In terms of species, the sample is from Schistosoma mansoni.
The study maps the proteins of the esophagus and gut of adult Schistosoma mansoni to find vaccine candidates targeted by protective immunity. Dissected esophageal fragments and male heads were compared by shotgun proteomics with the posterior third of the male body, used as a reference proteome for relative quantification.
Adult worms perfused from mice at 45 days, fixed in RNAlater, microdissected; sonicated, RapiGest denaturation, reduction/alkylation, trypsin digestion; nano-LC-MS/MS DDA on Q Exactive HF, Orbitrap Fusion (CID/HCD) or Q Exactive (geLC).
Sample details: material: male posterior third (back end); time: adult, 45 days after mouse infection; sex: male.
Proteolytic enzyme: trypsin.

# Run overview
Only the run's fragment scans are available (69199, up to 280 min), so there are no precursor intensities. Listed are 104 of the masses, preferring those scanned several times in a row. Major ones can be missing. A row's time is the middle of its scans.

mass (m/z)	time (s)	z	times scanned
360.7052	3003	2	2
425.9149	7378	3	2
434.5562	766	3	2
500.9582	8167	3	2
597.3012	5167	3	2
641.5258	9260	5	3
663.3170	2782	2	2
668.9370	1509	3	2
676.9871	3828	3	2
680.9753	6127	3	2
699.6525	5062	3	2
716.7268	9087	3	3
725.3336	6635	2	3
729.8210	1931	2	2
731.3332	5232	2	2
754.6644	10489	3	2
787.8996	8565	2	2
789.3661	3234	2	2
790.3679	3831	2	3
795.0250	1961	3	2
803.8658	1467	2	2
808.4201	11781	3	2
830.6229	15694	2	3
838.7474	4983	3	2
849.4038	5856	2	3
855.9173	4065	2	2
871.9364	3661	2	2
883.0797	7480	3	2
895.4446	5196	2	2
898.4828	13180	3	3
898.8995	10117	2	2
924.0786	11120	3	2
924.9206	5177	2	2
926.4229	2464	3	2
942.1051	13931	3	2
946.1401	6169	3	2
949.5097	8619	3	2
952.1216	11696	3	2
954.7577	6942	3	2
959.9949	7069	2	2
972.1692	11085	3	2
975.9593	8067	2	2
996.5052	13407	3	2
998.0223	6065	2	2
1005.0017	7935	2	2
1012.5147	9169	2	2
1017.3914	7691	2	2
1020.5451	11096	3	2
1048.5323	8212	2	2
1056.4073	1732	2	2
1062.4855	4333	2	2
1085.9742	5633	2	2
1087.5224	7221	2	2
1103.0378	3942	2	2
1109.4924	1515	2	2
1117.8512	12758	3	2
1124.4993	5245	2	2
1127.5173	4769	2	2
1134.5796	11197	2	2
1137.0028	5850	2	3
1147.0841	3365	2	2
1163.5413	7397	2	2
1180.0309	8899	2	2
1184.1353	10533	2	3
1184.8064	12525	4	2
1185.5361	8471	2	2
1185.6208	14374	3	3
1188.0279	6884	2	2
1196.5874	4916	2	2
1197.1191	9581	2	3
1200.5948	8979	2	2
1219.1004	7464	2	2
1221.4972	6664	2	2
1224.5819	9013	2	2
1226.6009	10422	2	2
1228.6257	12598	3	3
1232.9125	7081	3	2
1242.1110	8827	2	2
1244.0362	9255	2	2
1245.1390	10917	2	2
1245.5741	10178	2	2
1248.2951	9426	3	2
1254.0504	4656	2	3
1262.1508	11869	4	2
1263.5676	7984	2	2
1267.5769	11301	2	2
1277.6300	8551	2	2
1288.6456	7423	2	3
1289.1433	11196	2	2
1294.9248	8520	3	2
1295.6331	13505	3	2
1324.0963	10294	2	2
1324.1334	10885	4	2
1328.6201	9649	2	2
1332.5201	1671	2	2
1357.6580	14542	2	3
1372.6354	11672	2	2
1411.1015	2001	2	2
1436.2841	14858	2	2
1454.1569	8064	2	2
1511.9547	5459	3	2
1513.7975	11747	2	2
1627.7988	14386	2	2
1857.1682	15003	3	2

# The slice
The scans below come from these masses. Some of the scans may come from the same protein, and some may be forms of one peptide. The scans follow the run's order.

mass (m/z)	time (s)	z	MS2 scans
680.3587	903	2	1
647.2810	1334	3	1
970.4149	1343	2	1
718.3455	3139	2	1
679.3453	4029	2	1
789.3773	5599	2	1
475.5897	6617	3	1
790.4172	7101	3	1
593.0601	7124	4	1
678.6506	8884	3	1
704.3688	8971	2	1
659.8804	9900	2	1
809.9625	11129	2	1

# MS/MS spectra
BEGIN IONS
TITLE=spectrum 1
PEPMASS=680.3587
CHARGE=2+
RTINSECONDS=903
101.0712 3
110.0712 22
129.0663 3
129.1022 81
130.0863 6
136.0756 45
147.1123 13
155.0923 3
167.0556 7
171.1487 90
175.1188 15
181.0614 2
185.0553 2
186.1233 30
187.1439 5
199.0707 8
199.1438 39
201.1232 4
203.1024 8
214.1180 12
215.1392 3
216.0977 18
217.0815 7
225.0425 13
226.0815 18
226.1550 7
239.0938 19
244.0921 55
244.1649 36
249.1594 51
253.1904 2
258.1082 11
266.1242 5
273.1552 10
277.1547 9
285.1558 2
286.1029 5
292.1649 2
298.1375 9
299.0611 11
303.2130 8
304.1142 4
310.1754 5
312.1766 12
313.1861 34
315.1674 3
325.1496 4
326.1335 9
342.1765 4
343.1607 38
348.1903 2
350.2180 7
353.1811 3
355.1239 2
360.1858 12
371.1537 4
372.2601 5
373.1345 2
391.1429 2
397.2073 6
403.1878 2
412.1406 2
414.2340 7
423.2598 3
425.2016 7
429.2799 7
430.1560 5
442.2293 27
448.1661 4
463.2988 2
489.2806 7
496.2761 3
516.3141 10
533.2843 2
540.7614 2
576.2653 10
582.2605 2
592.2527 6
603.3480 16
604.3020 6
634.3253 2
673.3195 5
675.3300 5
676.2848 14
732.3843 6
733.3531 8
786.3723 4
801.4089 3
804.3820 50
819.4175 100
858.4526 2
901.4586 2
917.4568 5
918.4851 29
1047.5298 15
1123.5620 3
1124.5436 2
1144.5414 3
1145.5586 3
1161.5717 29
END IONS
Peak labels:
129.1022 y1-H2O+
130.0863 y1-NH3+
147.1123 y1+
171.1487 a2+
199.1438 b2+
226.1550 y2-H2O+
244.1649 y2+
273.1552 internal SGK
286.1029 internal SES-H2O
304.1142 internal SES
313.1861 b3+
325.1496 internal VNE-H2O
343.1607 internal VNE
360.1858 internal SSGK
372.2601 y3+
391.1429 internal SESS
414.2340 a4+
425.2016 b4-NH3+
429.2799 y4+
442.2293 b4+
516.3141 y5+
603.3480 y6+
732.3843 y7+
801.4089 y8-H2O+
819.4175 y8+
901.4586 y9-NH3+
918.4851 y9+
1047.5298 y10+
1144.5414 y11-NH3+
1161.5717 y11+
Peptide: VVNEVSESSGKPK - 0.99
Source protein: Putative alpha-amylase (A0A3Q0KEK4)

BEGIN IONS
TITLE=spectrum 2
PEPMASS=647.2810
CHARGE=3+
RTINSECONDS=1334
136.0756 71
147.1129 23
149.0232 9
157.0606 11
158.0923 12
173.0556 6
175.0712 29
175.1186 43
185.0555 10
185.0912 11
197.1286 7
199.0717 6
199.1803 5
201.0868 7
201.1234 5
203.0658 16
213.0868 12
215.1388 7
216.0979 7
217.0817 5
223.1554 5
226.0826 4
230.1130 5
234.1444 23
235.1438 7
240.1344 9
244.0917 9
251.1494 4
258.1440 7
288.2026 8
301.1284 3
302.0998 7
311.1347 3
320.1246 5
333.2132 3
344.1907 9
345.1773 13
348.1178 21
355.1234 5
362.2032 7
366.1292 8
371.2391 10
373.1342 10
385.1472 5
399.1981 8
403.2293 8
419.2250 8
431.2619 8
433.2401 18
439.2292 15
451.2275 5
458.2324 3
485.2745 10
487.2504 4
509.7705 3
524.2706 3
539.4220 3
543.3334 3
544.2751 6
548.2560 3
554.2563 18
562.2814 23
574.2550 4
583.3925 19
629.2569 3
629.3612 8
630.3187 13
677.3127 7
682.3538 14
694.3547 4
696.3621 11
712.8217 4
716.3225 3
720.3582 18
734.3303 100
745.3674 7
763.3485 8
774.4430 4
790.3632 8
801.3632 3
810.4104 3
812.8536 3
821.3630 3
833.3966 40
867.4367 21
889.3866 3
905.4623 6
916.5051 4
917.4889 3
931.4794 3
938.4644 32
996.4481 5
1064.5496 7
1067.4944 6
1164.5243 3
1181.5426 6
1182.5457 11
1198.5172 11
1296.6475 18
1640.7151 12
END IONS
Peak labels:
136.0756 imm. Y
158.0923 y1-NH3+
175.0712 a2+
175.1186 y1+
185.0555 b2-H2O+
203.0658 b2+
345.1773 internal KDT
355.1234 internal ENE-H2O
373.1342 internal ENE
439.2292 y3+
554.2563 y4+
682.3538 y5+
712.8217 y12++
763.3485 y13++
810.4104 y6+
867.4367 y7+
938.4644 y8+
1164.5243 y10-NH3+
1181.5426 y10+
1640.7151 y14+
Peptide: DSPDTNENEAGQKDTYR - 0.99
Source protein: Putative alpha-amylase (A0A3Q0KEK4)

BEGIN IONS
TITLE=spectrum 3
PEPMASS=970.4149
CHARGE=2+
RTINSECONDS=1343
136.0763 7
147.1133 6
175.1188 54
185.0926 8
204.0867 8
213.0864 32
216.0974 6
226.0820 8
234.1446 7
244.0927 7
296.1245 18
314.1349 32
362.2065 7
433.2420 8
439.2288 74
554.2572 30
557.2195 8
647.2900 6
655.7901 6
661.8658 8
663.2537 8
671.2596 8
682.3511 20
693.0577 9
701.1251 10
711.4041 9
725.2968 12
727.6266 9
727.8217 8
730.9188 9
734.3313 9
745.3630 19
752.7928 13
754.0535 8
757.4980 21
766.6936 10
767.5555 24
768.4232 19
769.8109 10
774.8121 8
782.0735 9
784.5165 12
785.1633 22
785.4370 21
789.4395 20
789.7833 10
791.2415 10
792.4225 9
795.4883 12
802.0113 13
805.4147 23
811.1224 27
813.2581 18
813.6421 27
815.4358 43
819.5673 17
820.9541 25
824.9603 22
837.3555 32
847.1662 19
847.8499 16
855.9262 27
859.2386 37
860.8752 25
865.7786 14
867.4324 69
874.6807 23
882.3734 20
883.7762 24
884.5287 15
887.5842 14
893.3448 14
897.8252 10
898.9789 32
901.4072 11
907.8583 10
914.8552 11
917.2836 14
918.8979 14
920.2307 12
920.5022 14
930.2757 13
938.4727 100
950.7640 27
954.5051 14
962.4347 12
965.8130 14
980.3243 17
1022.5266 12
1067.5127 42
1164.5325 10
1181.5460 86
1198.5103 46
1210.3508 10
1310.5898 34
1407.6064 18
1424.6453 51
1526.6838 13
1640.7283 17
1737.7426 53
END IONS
Same neutral mass as scan 2, at another charge and at about the same time. Recurring here: that scan's y1+, y3+, y4+, y5+, y7+, y8+, y10+ and y14+.
Peak labels:
136.0763 imm. Y
175.1188 y1+
296.1245 internal PDT-H2O
314.1349 internal PDT
439.2288 y3+
554.2572 y4+
557.2195 internal PDTNE
647.2900 y11-NH3++
655.7901 y11++
671.2596 internal PDTNEN
682.3511 y5+
860.8752 y15-NH3++
867.4324 y7+
938.4727 y8+
1067.5127 y9+
1164.5325 y10-NH3+
1181.5460 y10+
1310.5898 y11+
1407.6064 y12-NH3+
1424.6453 y12+
1640.7283 y14+
1737.7426 y15+
Peptide: DSPDTNENEAGQKDTYR - 0.99
Source protein: Putative alpha-amylase (A0A3Q0KEK4)

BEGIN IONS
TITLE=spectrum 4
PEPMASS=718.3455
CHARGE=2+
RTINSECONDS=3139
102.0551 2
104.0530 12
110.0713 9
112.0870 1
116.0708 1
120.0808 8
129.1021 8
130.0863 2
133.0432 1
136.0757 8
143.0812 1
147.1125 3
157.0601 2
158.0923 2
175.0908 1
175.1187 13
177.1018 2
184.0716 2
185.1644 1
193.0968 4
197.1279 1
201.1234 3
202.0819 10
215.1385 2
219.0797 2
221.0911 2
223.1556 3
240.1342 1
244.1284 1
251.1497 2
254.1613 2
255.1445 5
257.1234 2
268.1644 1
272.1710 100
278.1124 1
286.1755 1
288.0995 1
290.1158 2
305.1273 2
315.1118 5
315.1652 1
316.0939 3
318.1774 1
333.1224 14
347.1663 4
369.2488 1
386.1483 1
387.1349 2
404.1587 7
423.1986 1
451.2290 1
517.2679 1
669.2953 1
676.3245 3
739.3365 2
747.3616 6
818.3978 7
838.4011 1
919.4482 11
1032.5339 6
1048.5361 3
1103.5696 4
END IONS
Peak labels:
104.0530 imm. M
112.0870 imm. R-NH3
143.0812 internal AA
158.0923 y1-NH3+
175.1187 y1+
184.0716 b2-H2O+
197.1279 internal LT-H2O
202.0819 b2+
215.1385 internal LT
219.0797 internal SM
244.1284 internal TAA
254.1613 y2-H2O+
255.1445 y2-NH3+
268.1644 internal ALT-H2O
272.1710 y2+
286.1755 internal ALT
290.1158 internal SMA
305.1273 a3+
315.1118 b3-H2O+
316.0939 b3-NH3+
333.1224 b3+
386.1483 b4-H2O+
387.1349 b4-NH3+
404.1587 b4+
676.3245 y6+
747.3616 y7+
818.3978 y8+
919.4482 y9+
1032.5339 y10+
1103.5696 y11+
Peptide: NSMALTAASTTDPR - 0.99
Source protein: Putative alpha-amylase (A0A3Q0KEK4)

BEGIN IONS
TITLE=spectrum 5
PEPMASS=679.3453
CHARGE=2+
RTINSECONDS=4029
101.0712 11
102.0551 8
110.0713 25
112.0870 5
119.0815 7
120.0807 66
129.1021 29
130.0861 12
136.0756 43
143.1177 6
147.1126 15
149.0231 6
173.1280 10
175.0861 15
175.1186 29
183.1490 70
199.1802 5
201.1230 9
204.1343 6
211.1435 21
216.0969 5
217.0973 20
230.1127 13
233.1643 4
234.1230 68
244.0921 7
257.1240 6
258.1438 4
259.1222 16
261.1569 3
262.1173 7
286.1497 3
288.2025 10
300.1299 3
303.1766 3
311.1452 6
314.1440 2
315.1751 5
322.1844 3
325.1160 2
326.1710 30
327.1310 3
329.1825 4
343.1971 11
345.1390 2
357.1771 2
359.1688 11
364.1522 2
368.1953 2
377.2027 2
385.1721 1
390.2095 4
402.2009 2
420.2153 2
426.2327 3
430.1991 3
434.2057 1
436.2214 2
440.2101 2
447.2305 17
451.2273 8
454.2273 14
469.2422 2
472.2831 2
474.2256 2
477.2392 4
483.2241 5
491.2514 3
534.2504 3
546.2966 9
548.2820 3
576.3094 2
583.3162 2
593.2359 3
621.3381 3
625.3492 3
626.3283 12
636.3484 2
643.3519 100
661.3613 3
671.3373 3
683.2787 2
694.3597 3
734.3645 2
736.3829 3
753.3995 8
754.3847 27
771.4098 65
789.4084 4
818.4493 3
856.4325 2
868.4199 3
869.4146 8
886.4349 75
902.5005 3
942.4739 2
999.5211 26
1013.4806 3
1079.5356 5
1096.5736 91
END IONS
Peak labels:
101.0712 imm. Q
112.0870 imm. R-NH3
120.0807 imm. F
175.1186 y1+
183.1490 internal PI-CO
211.1435 internal PI
216.0969 internal SQ
234.1230 a2+
244.0921 internal DQ
262.1173 b2+
286.1497 y2-NH3+
303.1766 y2+
326.1710 internal PID
357.1771 internal IDQ
359.1688 b3+
377.2027 y7-H2O++
390.2095 y3+
430.1991 y4-NH3+
440.2101 internal DQPV
447.2305 y4+
454.2273 internal PIDQ
469.2422 internal PVGSQ
546.2966 y5+
626.3283 y6-NH3+
643.3519 y6+
753.3995 y7-H2O+
754.3847 y7-NH3+
771.4098 y7+
868.4199 y8-H2O+
869.4146 y8-NH3+
886.4349 y8+
999.5211 y9+
1096.5736 y10+
Peptide: NFPIDQPVGSQR - 0.99
Source protein: Putative alpha-amylase (A0A3Q0KEK4)

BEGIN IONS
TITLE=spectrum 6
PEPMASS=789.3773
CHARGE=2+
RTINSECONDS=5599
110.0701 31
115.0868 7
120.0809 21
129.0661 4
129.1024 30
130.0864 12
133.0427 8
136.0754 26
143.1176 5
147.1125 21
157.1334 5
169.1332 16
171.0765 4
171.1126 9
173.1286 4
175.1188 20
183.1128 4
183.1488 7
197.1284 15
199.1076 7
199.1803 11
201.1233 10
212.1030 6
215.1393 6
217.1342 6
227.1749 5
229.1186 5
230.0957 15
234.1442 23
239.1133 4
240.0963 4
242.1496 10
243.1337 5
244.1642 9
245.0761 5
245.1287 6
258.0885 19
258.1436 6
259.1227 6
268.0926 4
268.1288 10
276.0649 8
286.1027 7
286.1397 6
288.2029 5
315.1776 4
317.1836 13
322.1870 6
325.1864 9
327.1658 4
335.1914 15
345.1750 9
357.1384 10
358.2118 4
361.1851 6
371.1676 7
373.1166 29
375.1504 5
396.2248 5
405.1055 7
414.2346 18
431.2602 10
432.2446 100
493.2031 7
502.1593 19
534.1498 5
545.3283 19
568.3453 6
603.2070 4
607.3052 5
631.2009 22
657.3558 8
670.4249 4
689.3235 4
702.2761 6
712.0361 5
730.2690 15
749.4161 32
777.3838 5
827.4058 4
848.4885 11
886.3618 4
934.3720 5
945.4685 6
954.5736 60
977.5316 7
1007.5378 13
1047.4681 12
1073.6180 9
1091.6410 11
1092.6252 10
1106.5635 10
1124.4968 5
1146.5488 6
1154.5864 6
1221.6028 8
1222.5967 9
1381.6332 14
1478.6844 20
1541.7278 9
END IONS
Peak labels:
120.0809 imm. F
129.1024 y1-H2O+
130.0864 y1-NH3+
133.0427 imm. C(cam)
147.1125 y1+
169.1332 a2+
197.1284 b2+
234.1442 y2+
268.1288 internal EVG-H2O
286.1397 internal EVG
317.1836 y3-H2O+
335.1914 y3+
358.2118 internal FLP
373.1166 internal PC[Carbamidomethyl]D
405.1055 internal C[Carbamidomethyl]DE
414.2346 y4-H2O+
432.2446 y4+
502.1593 internal PC[Carbamidomethyl]DE
534.1498 internal C[Carbamidomethyl]DEE
545.3283 y5+
631.2009 internal PC[Carbamidomethyl]DEE
702.2761 a6+
730.2690 b6+
749.4161 y7+
848.4885 y8+
886.3618 b8+
977.5316 y9+
1106.5635 y10+
1221.6028 y11+
1222.5967 y11+ 13C
1381.6332 y12+
1478.6844 y13+
Peptide: VPC[Carbamidomethyl]DEEVGFLPTSK - 0.99
Source protein: Putative alpha-amylase (A0A3Q0KEK4)

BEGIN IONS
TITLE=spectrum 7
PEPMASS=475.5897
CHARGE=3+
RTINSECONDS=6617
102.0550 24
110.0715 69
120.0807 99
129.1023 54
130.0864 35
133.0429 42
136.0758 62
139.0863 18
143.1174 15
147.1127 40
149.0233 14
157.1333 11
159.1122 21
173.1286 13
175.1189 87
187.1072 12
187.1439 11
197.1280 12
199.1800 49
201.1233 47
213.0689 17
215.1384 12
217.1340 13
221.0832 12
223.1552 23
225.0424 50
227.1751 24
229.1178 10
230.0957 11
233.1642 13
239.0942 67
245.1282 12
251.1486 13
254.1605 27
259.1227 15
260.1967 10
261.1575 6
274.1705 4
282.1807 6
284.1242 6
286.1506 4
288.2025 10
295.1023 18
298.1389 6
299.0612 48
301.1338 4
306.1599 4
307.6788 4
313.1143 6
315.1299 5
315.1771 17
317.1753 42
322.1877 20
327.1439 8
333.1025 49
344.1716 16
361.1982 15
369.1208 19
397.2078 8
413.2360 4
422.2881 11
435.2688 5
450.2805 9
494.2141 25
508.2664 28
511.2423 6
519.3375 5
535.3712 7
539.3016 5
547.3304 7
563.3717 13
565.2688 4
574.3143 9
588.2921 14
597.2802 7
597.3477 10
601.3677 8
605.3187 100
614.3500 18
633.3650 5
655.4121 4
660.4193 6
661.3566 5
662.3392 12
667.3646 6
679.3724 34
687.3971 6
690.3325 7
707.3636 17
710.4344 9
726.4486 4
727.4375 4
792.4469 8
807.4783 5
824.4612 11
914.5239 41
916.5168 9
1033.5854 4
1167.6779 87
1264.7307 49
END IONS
Peak labels:
120.0807 imm. F
133.0429 a1+
175.1189 y1+
230.0957 a2+
344.1716 y2-NH3+
361.1982 y2+
450.2805 internal PRPV
494.2141 b4-NH3+
508.2664 y3+
511.2423 b4+
588.2921 y4-NH3+
605.3187 y4+
660.4193 internal PPRPVL
679.3724 a6+
690.3325 b6-NH3+
707.3636 b6+
914.5239 y7+
1167.6779 y9+
1264.7307 y10+
Peptide: C[Carbamidomethyl]PPRPVLPFWR - 0.99
Source protein: Putative alpha-amylase (A0A3Q0KEK4)

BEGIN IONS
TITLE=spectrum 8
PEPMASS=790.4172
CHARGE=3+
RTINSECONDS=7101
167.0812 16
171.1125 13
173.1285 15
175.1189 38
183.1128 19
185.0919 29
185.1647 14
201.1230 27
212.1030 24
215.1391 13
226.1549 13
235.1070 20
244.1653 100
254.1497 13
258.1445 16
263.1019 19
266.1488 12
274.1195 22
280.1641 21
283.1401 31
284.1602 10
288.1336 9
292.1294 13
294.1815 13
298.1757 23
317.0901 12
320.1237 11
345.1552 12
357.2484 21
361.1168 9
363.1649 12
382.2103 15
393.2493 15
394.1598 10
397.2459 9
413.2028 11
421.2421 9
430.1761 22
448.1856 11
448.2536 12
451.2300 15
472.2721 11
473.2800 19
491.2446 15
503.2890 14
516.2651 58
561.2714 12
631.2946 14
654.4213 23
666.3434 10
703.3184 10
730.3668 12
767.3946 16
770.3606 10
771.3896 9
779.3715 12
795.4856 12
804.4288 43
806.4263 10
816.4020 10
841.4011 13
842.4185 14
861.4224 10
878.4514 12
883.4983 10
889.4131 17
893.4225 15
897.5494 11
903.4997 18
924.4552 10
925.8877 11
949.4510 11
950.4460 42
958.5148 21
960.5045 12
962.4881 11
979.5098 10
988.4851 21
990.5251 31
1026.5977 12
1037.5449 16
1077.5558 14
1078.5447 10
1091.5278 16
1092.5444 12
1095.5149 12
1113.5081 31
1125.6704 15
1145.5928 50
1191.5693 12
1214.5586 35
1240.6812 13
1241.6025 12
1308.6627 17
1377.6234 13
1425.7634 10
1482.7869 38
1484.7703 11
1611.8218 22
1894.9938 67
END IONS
Peak labels:
226.1549 y2-H2O+
244.1653 y2+
357.2484 y3+
804.4288 y7+
883.4983 b9+
903.4997 y8+
950.4460 b18++
990.5251 y9+
1077.5558 y10+
1145.5928 b11+
Peptide: KKPNAVSGTFDFSSVC[Carbamidomethyl]SSIIPK - 0.90
Source protein: Putative alpha-amylase (A0A3Q0KEK4)

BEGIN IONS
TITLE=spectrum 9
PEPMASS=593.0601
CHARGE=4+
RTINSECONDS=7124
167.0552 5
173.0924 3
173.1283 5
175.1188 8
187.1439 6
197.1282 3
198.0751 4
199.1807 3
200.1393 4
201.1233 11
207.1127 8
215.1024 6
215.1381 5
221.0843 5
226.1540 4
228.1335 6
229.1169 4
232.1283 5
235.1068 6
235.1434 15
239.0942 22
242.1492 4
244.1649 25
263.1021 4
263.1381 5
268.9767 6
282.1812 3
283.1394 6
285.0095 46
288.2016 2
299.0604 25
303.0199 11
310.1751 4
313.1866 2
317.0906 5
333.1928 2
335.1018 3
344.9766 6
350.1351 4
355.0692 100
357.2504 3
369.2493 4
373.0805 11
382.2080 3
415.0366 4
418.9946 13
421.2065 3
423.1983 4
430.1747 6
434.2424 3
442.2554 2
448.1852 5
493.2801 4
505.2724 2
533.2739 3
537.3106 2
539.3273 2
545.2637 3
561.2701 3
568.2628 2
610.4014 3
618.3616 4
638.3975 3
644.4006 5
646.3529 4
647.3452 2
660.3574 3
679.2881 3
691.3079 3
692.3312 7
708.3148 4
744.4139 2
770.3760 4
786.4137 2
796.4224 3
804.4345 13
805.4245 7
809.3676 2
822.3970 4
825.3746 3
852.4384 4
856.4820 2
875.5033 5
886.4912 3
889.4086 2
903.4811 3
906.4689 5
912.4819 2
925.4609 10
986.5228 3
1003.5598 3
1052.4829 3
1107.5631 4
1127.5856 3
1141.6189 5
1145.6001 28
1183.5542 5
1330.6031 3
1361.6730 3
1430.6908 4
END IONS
Same neutral mass as scan 8, at another charge and at about the same time. The peaks in common include scan 8's b11+, y2+, y3+, y7+ and y8+.
Peak labels:
226.1540 y2-H2O+
244.1649 y2+
357.2504 y3+
442.2554 b9++
539.3273 b5+
610.4014 a6+
638.3975 b6+
644.4006 y6+
786.4137 y7-H2O+
804.4345 y7+
903.4811 y8+
1127.5856 b11-H2O+
1145.6001 b11+
1361.6730 b13-H2O+
Peptide: KKPNAVSGTFDFSSVC[Carbamidomethyl]SSIIPK - 0.90
Source protein: Putative alpha-amylase (A0A3Q0KEK4)

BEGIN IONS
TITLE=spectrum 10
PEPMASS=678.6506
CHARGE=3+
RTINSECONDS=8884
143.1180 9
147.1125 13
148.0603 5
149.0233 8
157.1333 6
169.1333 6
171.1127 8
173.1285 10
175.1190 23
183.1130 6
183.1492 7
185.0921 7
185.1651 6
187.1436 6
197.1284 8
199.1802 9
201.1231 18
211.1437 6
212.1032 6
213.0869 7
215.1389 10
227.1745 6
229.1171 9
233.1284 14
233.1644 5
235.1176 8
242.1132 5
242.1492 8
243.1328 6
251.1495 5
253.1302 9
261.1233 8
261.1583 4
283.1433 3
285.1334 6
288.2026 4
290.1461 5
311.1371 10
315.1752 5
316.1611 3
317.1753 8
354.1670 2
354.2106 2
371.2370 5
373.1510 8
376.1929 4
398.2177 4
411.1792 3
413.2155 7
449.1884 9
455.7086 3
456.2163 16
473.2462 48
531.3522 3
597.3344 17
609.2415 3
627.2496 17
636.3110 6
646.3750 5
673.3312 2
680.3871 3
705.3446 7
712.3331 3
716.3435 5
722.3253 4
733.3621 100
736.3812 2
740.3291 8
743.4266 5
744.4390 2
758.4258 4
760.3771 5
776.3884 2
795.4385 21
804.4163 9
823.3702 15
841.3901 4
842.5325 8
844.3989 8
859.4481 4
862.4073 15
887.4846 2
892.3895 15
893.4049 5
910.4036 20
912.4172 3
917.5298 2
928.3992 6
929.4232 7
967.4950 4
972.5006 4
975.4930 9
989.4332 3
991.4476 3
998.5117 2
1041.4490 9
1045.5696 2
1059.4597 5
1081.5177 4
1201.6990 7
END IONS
Peak labels:
175.1190 y1+
185.0921 internal PS
187.1436 internal LT-CO
197.1284 internal LT-H2O
201.1231 internal DL-CO
215.1389 internal LT
229.1171 internal DL
233.1284 internal PY-CO
242.1132 internal PSG
243.1328 internal LE
261.1233 internal PY
376.1929 y4+
411.1792 b3+
455.7086 b8-H2O++
456.2163 y5-NH3+
473.2462 y5+
609.2415 b5-H2O+
627.2496 b5+
636.3110 y6+
716.3435 y7-NH3+
722.3253 b6-H2O+
733.3621 y7+
740.3291 b6+
823.3702 b7-H2O+
841.3901 b7+
844.3989 y8-H2O+
862.4073 y8+
910.4036 b8-H2O+
928.3992 b8+
975.4930 y9+
1041.4490 b9-H2O+
1059.4597 b9+
Peptide: HSWTDLTSMLEPYPSGGR - 0.99
Source protein: Putative alpha-amylase (A0A3Q0KEK4)

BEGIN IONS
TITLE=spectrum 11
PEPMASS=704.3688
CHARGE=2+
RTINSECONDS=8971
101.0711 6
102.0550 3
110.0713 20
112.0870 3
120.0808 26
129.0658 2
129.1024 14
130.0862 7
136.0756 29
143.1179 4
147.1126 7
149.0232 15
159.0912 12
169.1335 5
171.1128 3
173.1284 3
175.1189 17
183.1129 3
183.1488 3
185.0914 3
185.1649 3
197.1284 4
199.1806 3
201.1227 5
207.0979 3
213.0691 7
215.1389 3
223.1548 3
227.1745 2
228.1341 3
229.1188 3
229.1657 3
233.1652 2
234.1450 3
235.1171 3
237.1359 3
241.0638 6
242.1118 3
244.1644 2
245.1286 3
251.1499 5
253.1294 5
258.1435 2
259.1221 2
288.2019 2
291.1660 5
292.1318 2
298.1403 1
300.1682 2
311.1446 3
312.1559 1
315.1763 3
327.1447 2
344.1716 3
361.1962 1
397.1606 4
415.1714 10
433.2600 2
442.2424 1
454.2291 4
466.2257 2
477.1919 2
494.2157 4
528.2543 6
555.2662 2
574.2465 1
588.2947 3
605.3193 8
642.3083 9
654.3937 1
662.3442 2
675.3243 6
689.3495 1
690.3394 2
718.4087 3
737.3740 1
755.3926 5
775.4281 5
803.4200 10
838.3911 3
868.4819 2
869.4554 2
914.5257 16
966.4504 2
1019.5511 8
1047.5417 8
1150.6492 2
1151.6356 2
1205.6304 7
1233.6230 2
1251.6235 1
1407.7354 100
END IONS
Relative to scan 7, the neutral mass is about 17.02 Da lighter. Recurring here: that scan's y1+, y2+, y4+ and y7+. Shifted by that mass: that scan's b4+ to 494.2157, b6+ to 690.3394.
Peak labels:
112.0870 imm. R-NH3
120.0808 imm. F
159.0912 imm. W
175.1189 y1+
213.0691 a2+
241.0638 b2+
344.1716 y2-NH3+
361.1962 y2+
466.2257 a4+
477.1919 b4-NH3+
494.2157 b4+
574.2465 b5-NH3+
588.2947 y4-NH3+
605.3193 y4+
662.3442 a6+
690.3394 b6+
718.4087 y5+
775.4281 a7+
803.4200 b7+
914.5257 y7+
1019.5511 a9+
1047.5417 b9+
1150.6492 y9-NH3+
1205.6304 a10+
1233.6230 b10+
1407.7354 prec+
Peptide: C[Pyro-carbamidomethyl]PPRPVLPFWR - 0.75
Source protein: Putative alpha-amylase (A0A3Q0KEK4), if the peptide is right

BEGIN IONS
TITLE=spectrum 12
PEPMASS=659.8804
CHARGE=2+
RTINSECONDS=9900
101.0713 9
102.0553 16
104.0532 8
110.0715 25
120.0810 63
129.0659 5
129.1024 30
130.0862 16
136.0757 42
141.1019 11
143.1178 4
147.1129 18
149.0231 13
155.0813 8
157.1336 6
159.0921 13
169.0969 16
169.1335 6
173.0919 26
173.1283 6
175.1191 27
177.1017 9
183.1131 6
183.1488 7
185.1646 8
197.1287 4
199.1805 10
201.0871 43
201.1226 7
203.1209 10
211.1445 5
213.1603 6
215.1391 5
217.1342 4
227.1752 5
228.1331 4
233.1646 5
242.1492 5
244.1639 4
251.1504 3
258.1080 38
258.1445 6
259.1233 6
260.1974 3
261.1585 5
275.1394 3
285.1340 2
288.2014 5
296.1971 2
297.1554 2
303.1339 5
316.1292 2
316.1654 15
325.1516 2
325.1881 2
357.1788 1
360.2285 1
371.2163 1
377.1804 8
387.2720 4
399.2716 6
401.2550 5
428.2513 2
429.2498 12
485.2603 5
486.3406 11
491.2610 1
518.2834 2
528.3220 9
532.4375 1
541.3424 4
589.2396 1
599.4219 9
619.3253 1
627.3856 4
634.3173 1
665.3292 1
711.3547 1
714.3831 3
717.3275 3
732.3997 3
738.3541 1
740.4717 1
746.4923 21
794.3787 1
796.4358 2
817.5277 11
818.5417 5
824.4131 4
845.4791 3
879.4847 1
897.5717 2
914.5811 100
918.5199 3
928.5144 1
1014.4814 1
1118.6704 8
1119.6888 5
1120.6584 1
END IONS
Peak labels:
102.0553 imm. E
120.0810 imm. F
141.1019 internal PA-CO
169.0969 internal PA
173.0919 a2+
175.1191 y1+
185.1646 internal IV-CO
201.0871 b2+
213.1603 internal IV
233.1646 internal FI-CO
258.1080 b3+
261.1585 internal FI
288.2014 y2+
316.1654 internal FPA
360.2285 internal FIV
387.2720 y3+
429.2498 internal PAFI
486.3406 y4+
599.4219 y5+
627.3856 internal PAFIVV
746.4923 y6+
817.5277 y7+
914.5811 y8+
1118.6704 y10+
Peptide: AEGFPAFIVVLR - 0.99
Source protein: Putative alpha-amylase (A0A3Q0KEK4)

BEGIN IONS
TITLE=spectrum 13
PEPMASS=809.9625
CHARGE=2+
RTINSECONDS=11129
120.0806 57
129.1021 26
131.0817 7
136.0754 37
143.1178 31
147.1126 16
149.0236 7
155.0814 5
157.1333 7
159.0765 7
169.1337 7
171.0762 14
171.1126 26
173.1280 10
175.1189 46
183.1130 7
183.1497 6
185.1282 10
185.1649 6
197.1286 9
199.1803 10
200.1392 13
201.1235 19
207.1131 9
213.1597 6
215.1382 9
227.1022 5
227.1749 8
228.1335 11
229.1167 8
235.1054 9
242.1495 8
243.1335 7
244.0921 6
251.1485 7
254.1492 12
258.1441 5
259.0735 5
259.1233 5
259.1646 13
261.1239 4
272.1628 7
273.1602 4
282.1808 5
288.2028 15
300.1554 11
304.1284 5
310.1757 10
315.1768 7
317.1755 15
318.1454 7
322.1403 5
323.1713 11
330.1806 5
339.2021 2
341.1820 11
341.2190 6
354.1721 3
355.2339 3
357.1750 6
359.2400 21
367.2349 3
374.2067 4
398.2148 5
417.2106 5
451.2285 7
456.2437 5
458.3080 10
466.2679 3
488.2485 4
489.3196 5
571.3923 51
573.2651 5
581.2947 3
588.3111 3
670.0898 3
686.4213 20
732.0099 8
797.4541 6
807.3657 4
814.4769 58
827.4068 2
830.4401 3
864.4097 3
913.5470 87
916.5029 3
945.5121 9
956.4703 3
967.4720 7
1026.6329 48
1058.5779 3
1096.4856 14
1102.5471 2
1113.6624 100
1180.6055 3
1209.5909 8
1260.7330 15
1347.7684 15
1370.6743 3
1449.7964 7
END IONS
Peak labels:
120.0806 imm. F
143.1178 a2+
157.1333 internal AI-CO
171.1126 b2+
173.1280 internal SL-CO
175.1189 y1+
183.1130 internal SL-H2O
185.1282 internal AI
185.1649 internal LV-CO
197.1286 internal IT-H2O
200.1392 internal VQ-CO
201.1235 internal SL
207.1131 internal SF-CO
213.1597 internal LV
215.1382 internal IT
228.1335 internal VQ
229.1167 internal DL
235.1054 internal SF
244.0921 internal QD
254.1492 b3-H2O+
272.1628 b3+
288.2028 y2+
304.1284 internal SFS-H2O
322.1403 internal SFS
341.1820 b4-H2O+
341.2190 internal LVQ
357.1750 internal QDL
359.2400 y3+
456.2437 internal LVQD
458.3080 y4+
488.2485 b5-H2O+
571.3923 y5+
686.4213 y6+
797.4541 y7-NH3+
814.4769 y7+
913.5470 y8+
1026.6329 y9+
1113.6624 y10+
1260.7330 y11+
1347.7684 y12+
Peptide: GITSFSLVQDLVAIR - 0.99
Source protein: Putative alpha-amylase (A0A3Q0KEK4)

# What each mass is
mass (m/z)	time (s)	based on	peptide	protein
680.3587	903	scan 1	VVNEVSESSGKPK	Putative alpha-amylase (A0A3Q0KEK4)
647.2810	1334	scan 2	DSPDTNENEAGQKDTYR	Putative alpha-amylase (A0A3Q0KEK4)
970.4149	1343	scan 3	DSPDTNENEAGQKDTYR	Putative alpha-amylase (A0A3Q0KEK4)
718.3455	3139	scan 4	NSMALTAASTTDPR	Putative alpha-amylase (A0A3Q0KEK4)
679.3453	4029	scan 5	NFPIDQPVGSQR	Putative alpha-amylase (A0A3Q0KEK4)
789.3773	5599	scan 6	VPC[Carbamidomethyl]DEEVGFLPTSK	Putative alpha-amylase (A0A3Q0KEK4)
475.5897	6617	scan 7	C[Carbamidomethyl]PPRPVLPFWR	Putative alpha-amylase (A0A3Q0KEK4)
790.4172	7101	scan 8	KKPNAVSGTFDFSSVC[Carbamidomethyl]SSIIPK	Putative alpha-amylase (A0A3Q0KEK4)
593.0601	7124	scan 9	KKPNAVSGTFDFSSVC[Carbamidomethyl]SSIIPK	Putative alpha-amylase (A0A3Q0KEK4)
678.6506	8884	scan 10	HSWTDLTSMLEPYPSGGR	Putative alpha-amylase (A0A3Q0KEK4)
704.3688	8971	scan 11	C[Pyro-carbamidomethyl]PPRPVLPFWR (uncertain)	Putative alpha-amylase (A0A3Q0KEK4), if the peptide is right
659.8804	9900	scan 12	AEGFPAFIVVLR	Putative alpha-amylase (A0A3Q0KEK4)
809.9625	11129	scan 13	GITSFSLVQDLVAIR	Putative alpha-amylase (A0A3Q0KEK4)

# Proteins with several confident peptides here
- Scans 1, 2, 3, 4, 5, 6, 7, 8, 9, 10, 12 and 13: 10 peptides of Putative alpha-amylase (A0A3Q0KEK4). These scans cover residues 10-40, 89-99, 204-221, 326-338, 410-423, 526-540, 571-604 and 612-623 of its 640 residues. Scan 11 may belong here too.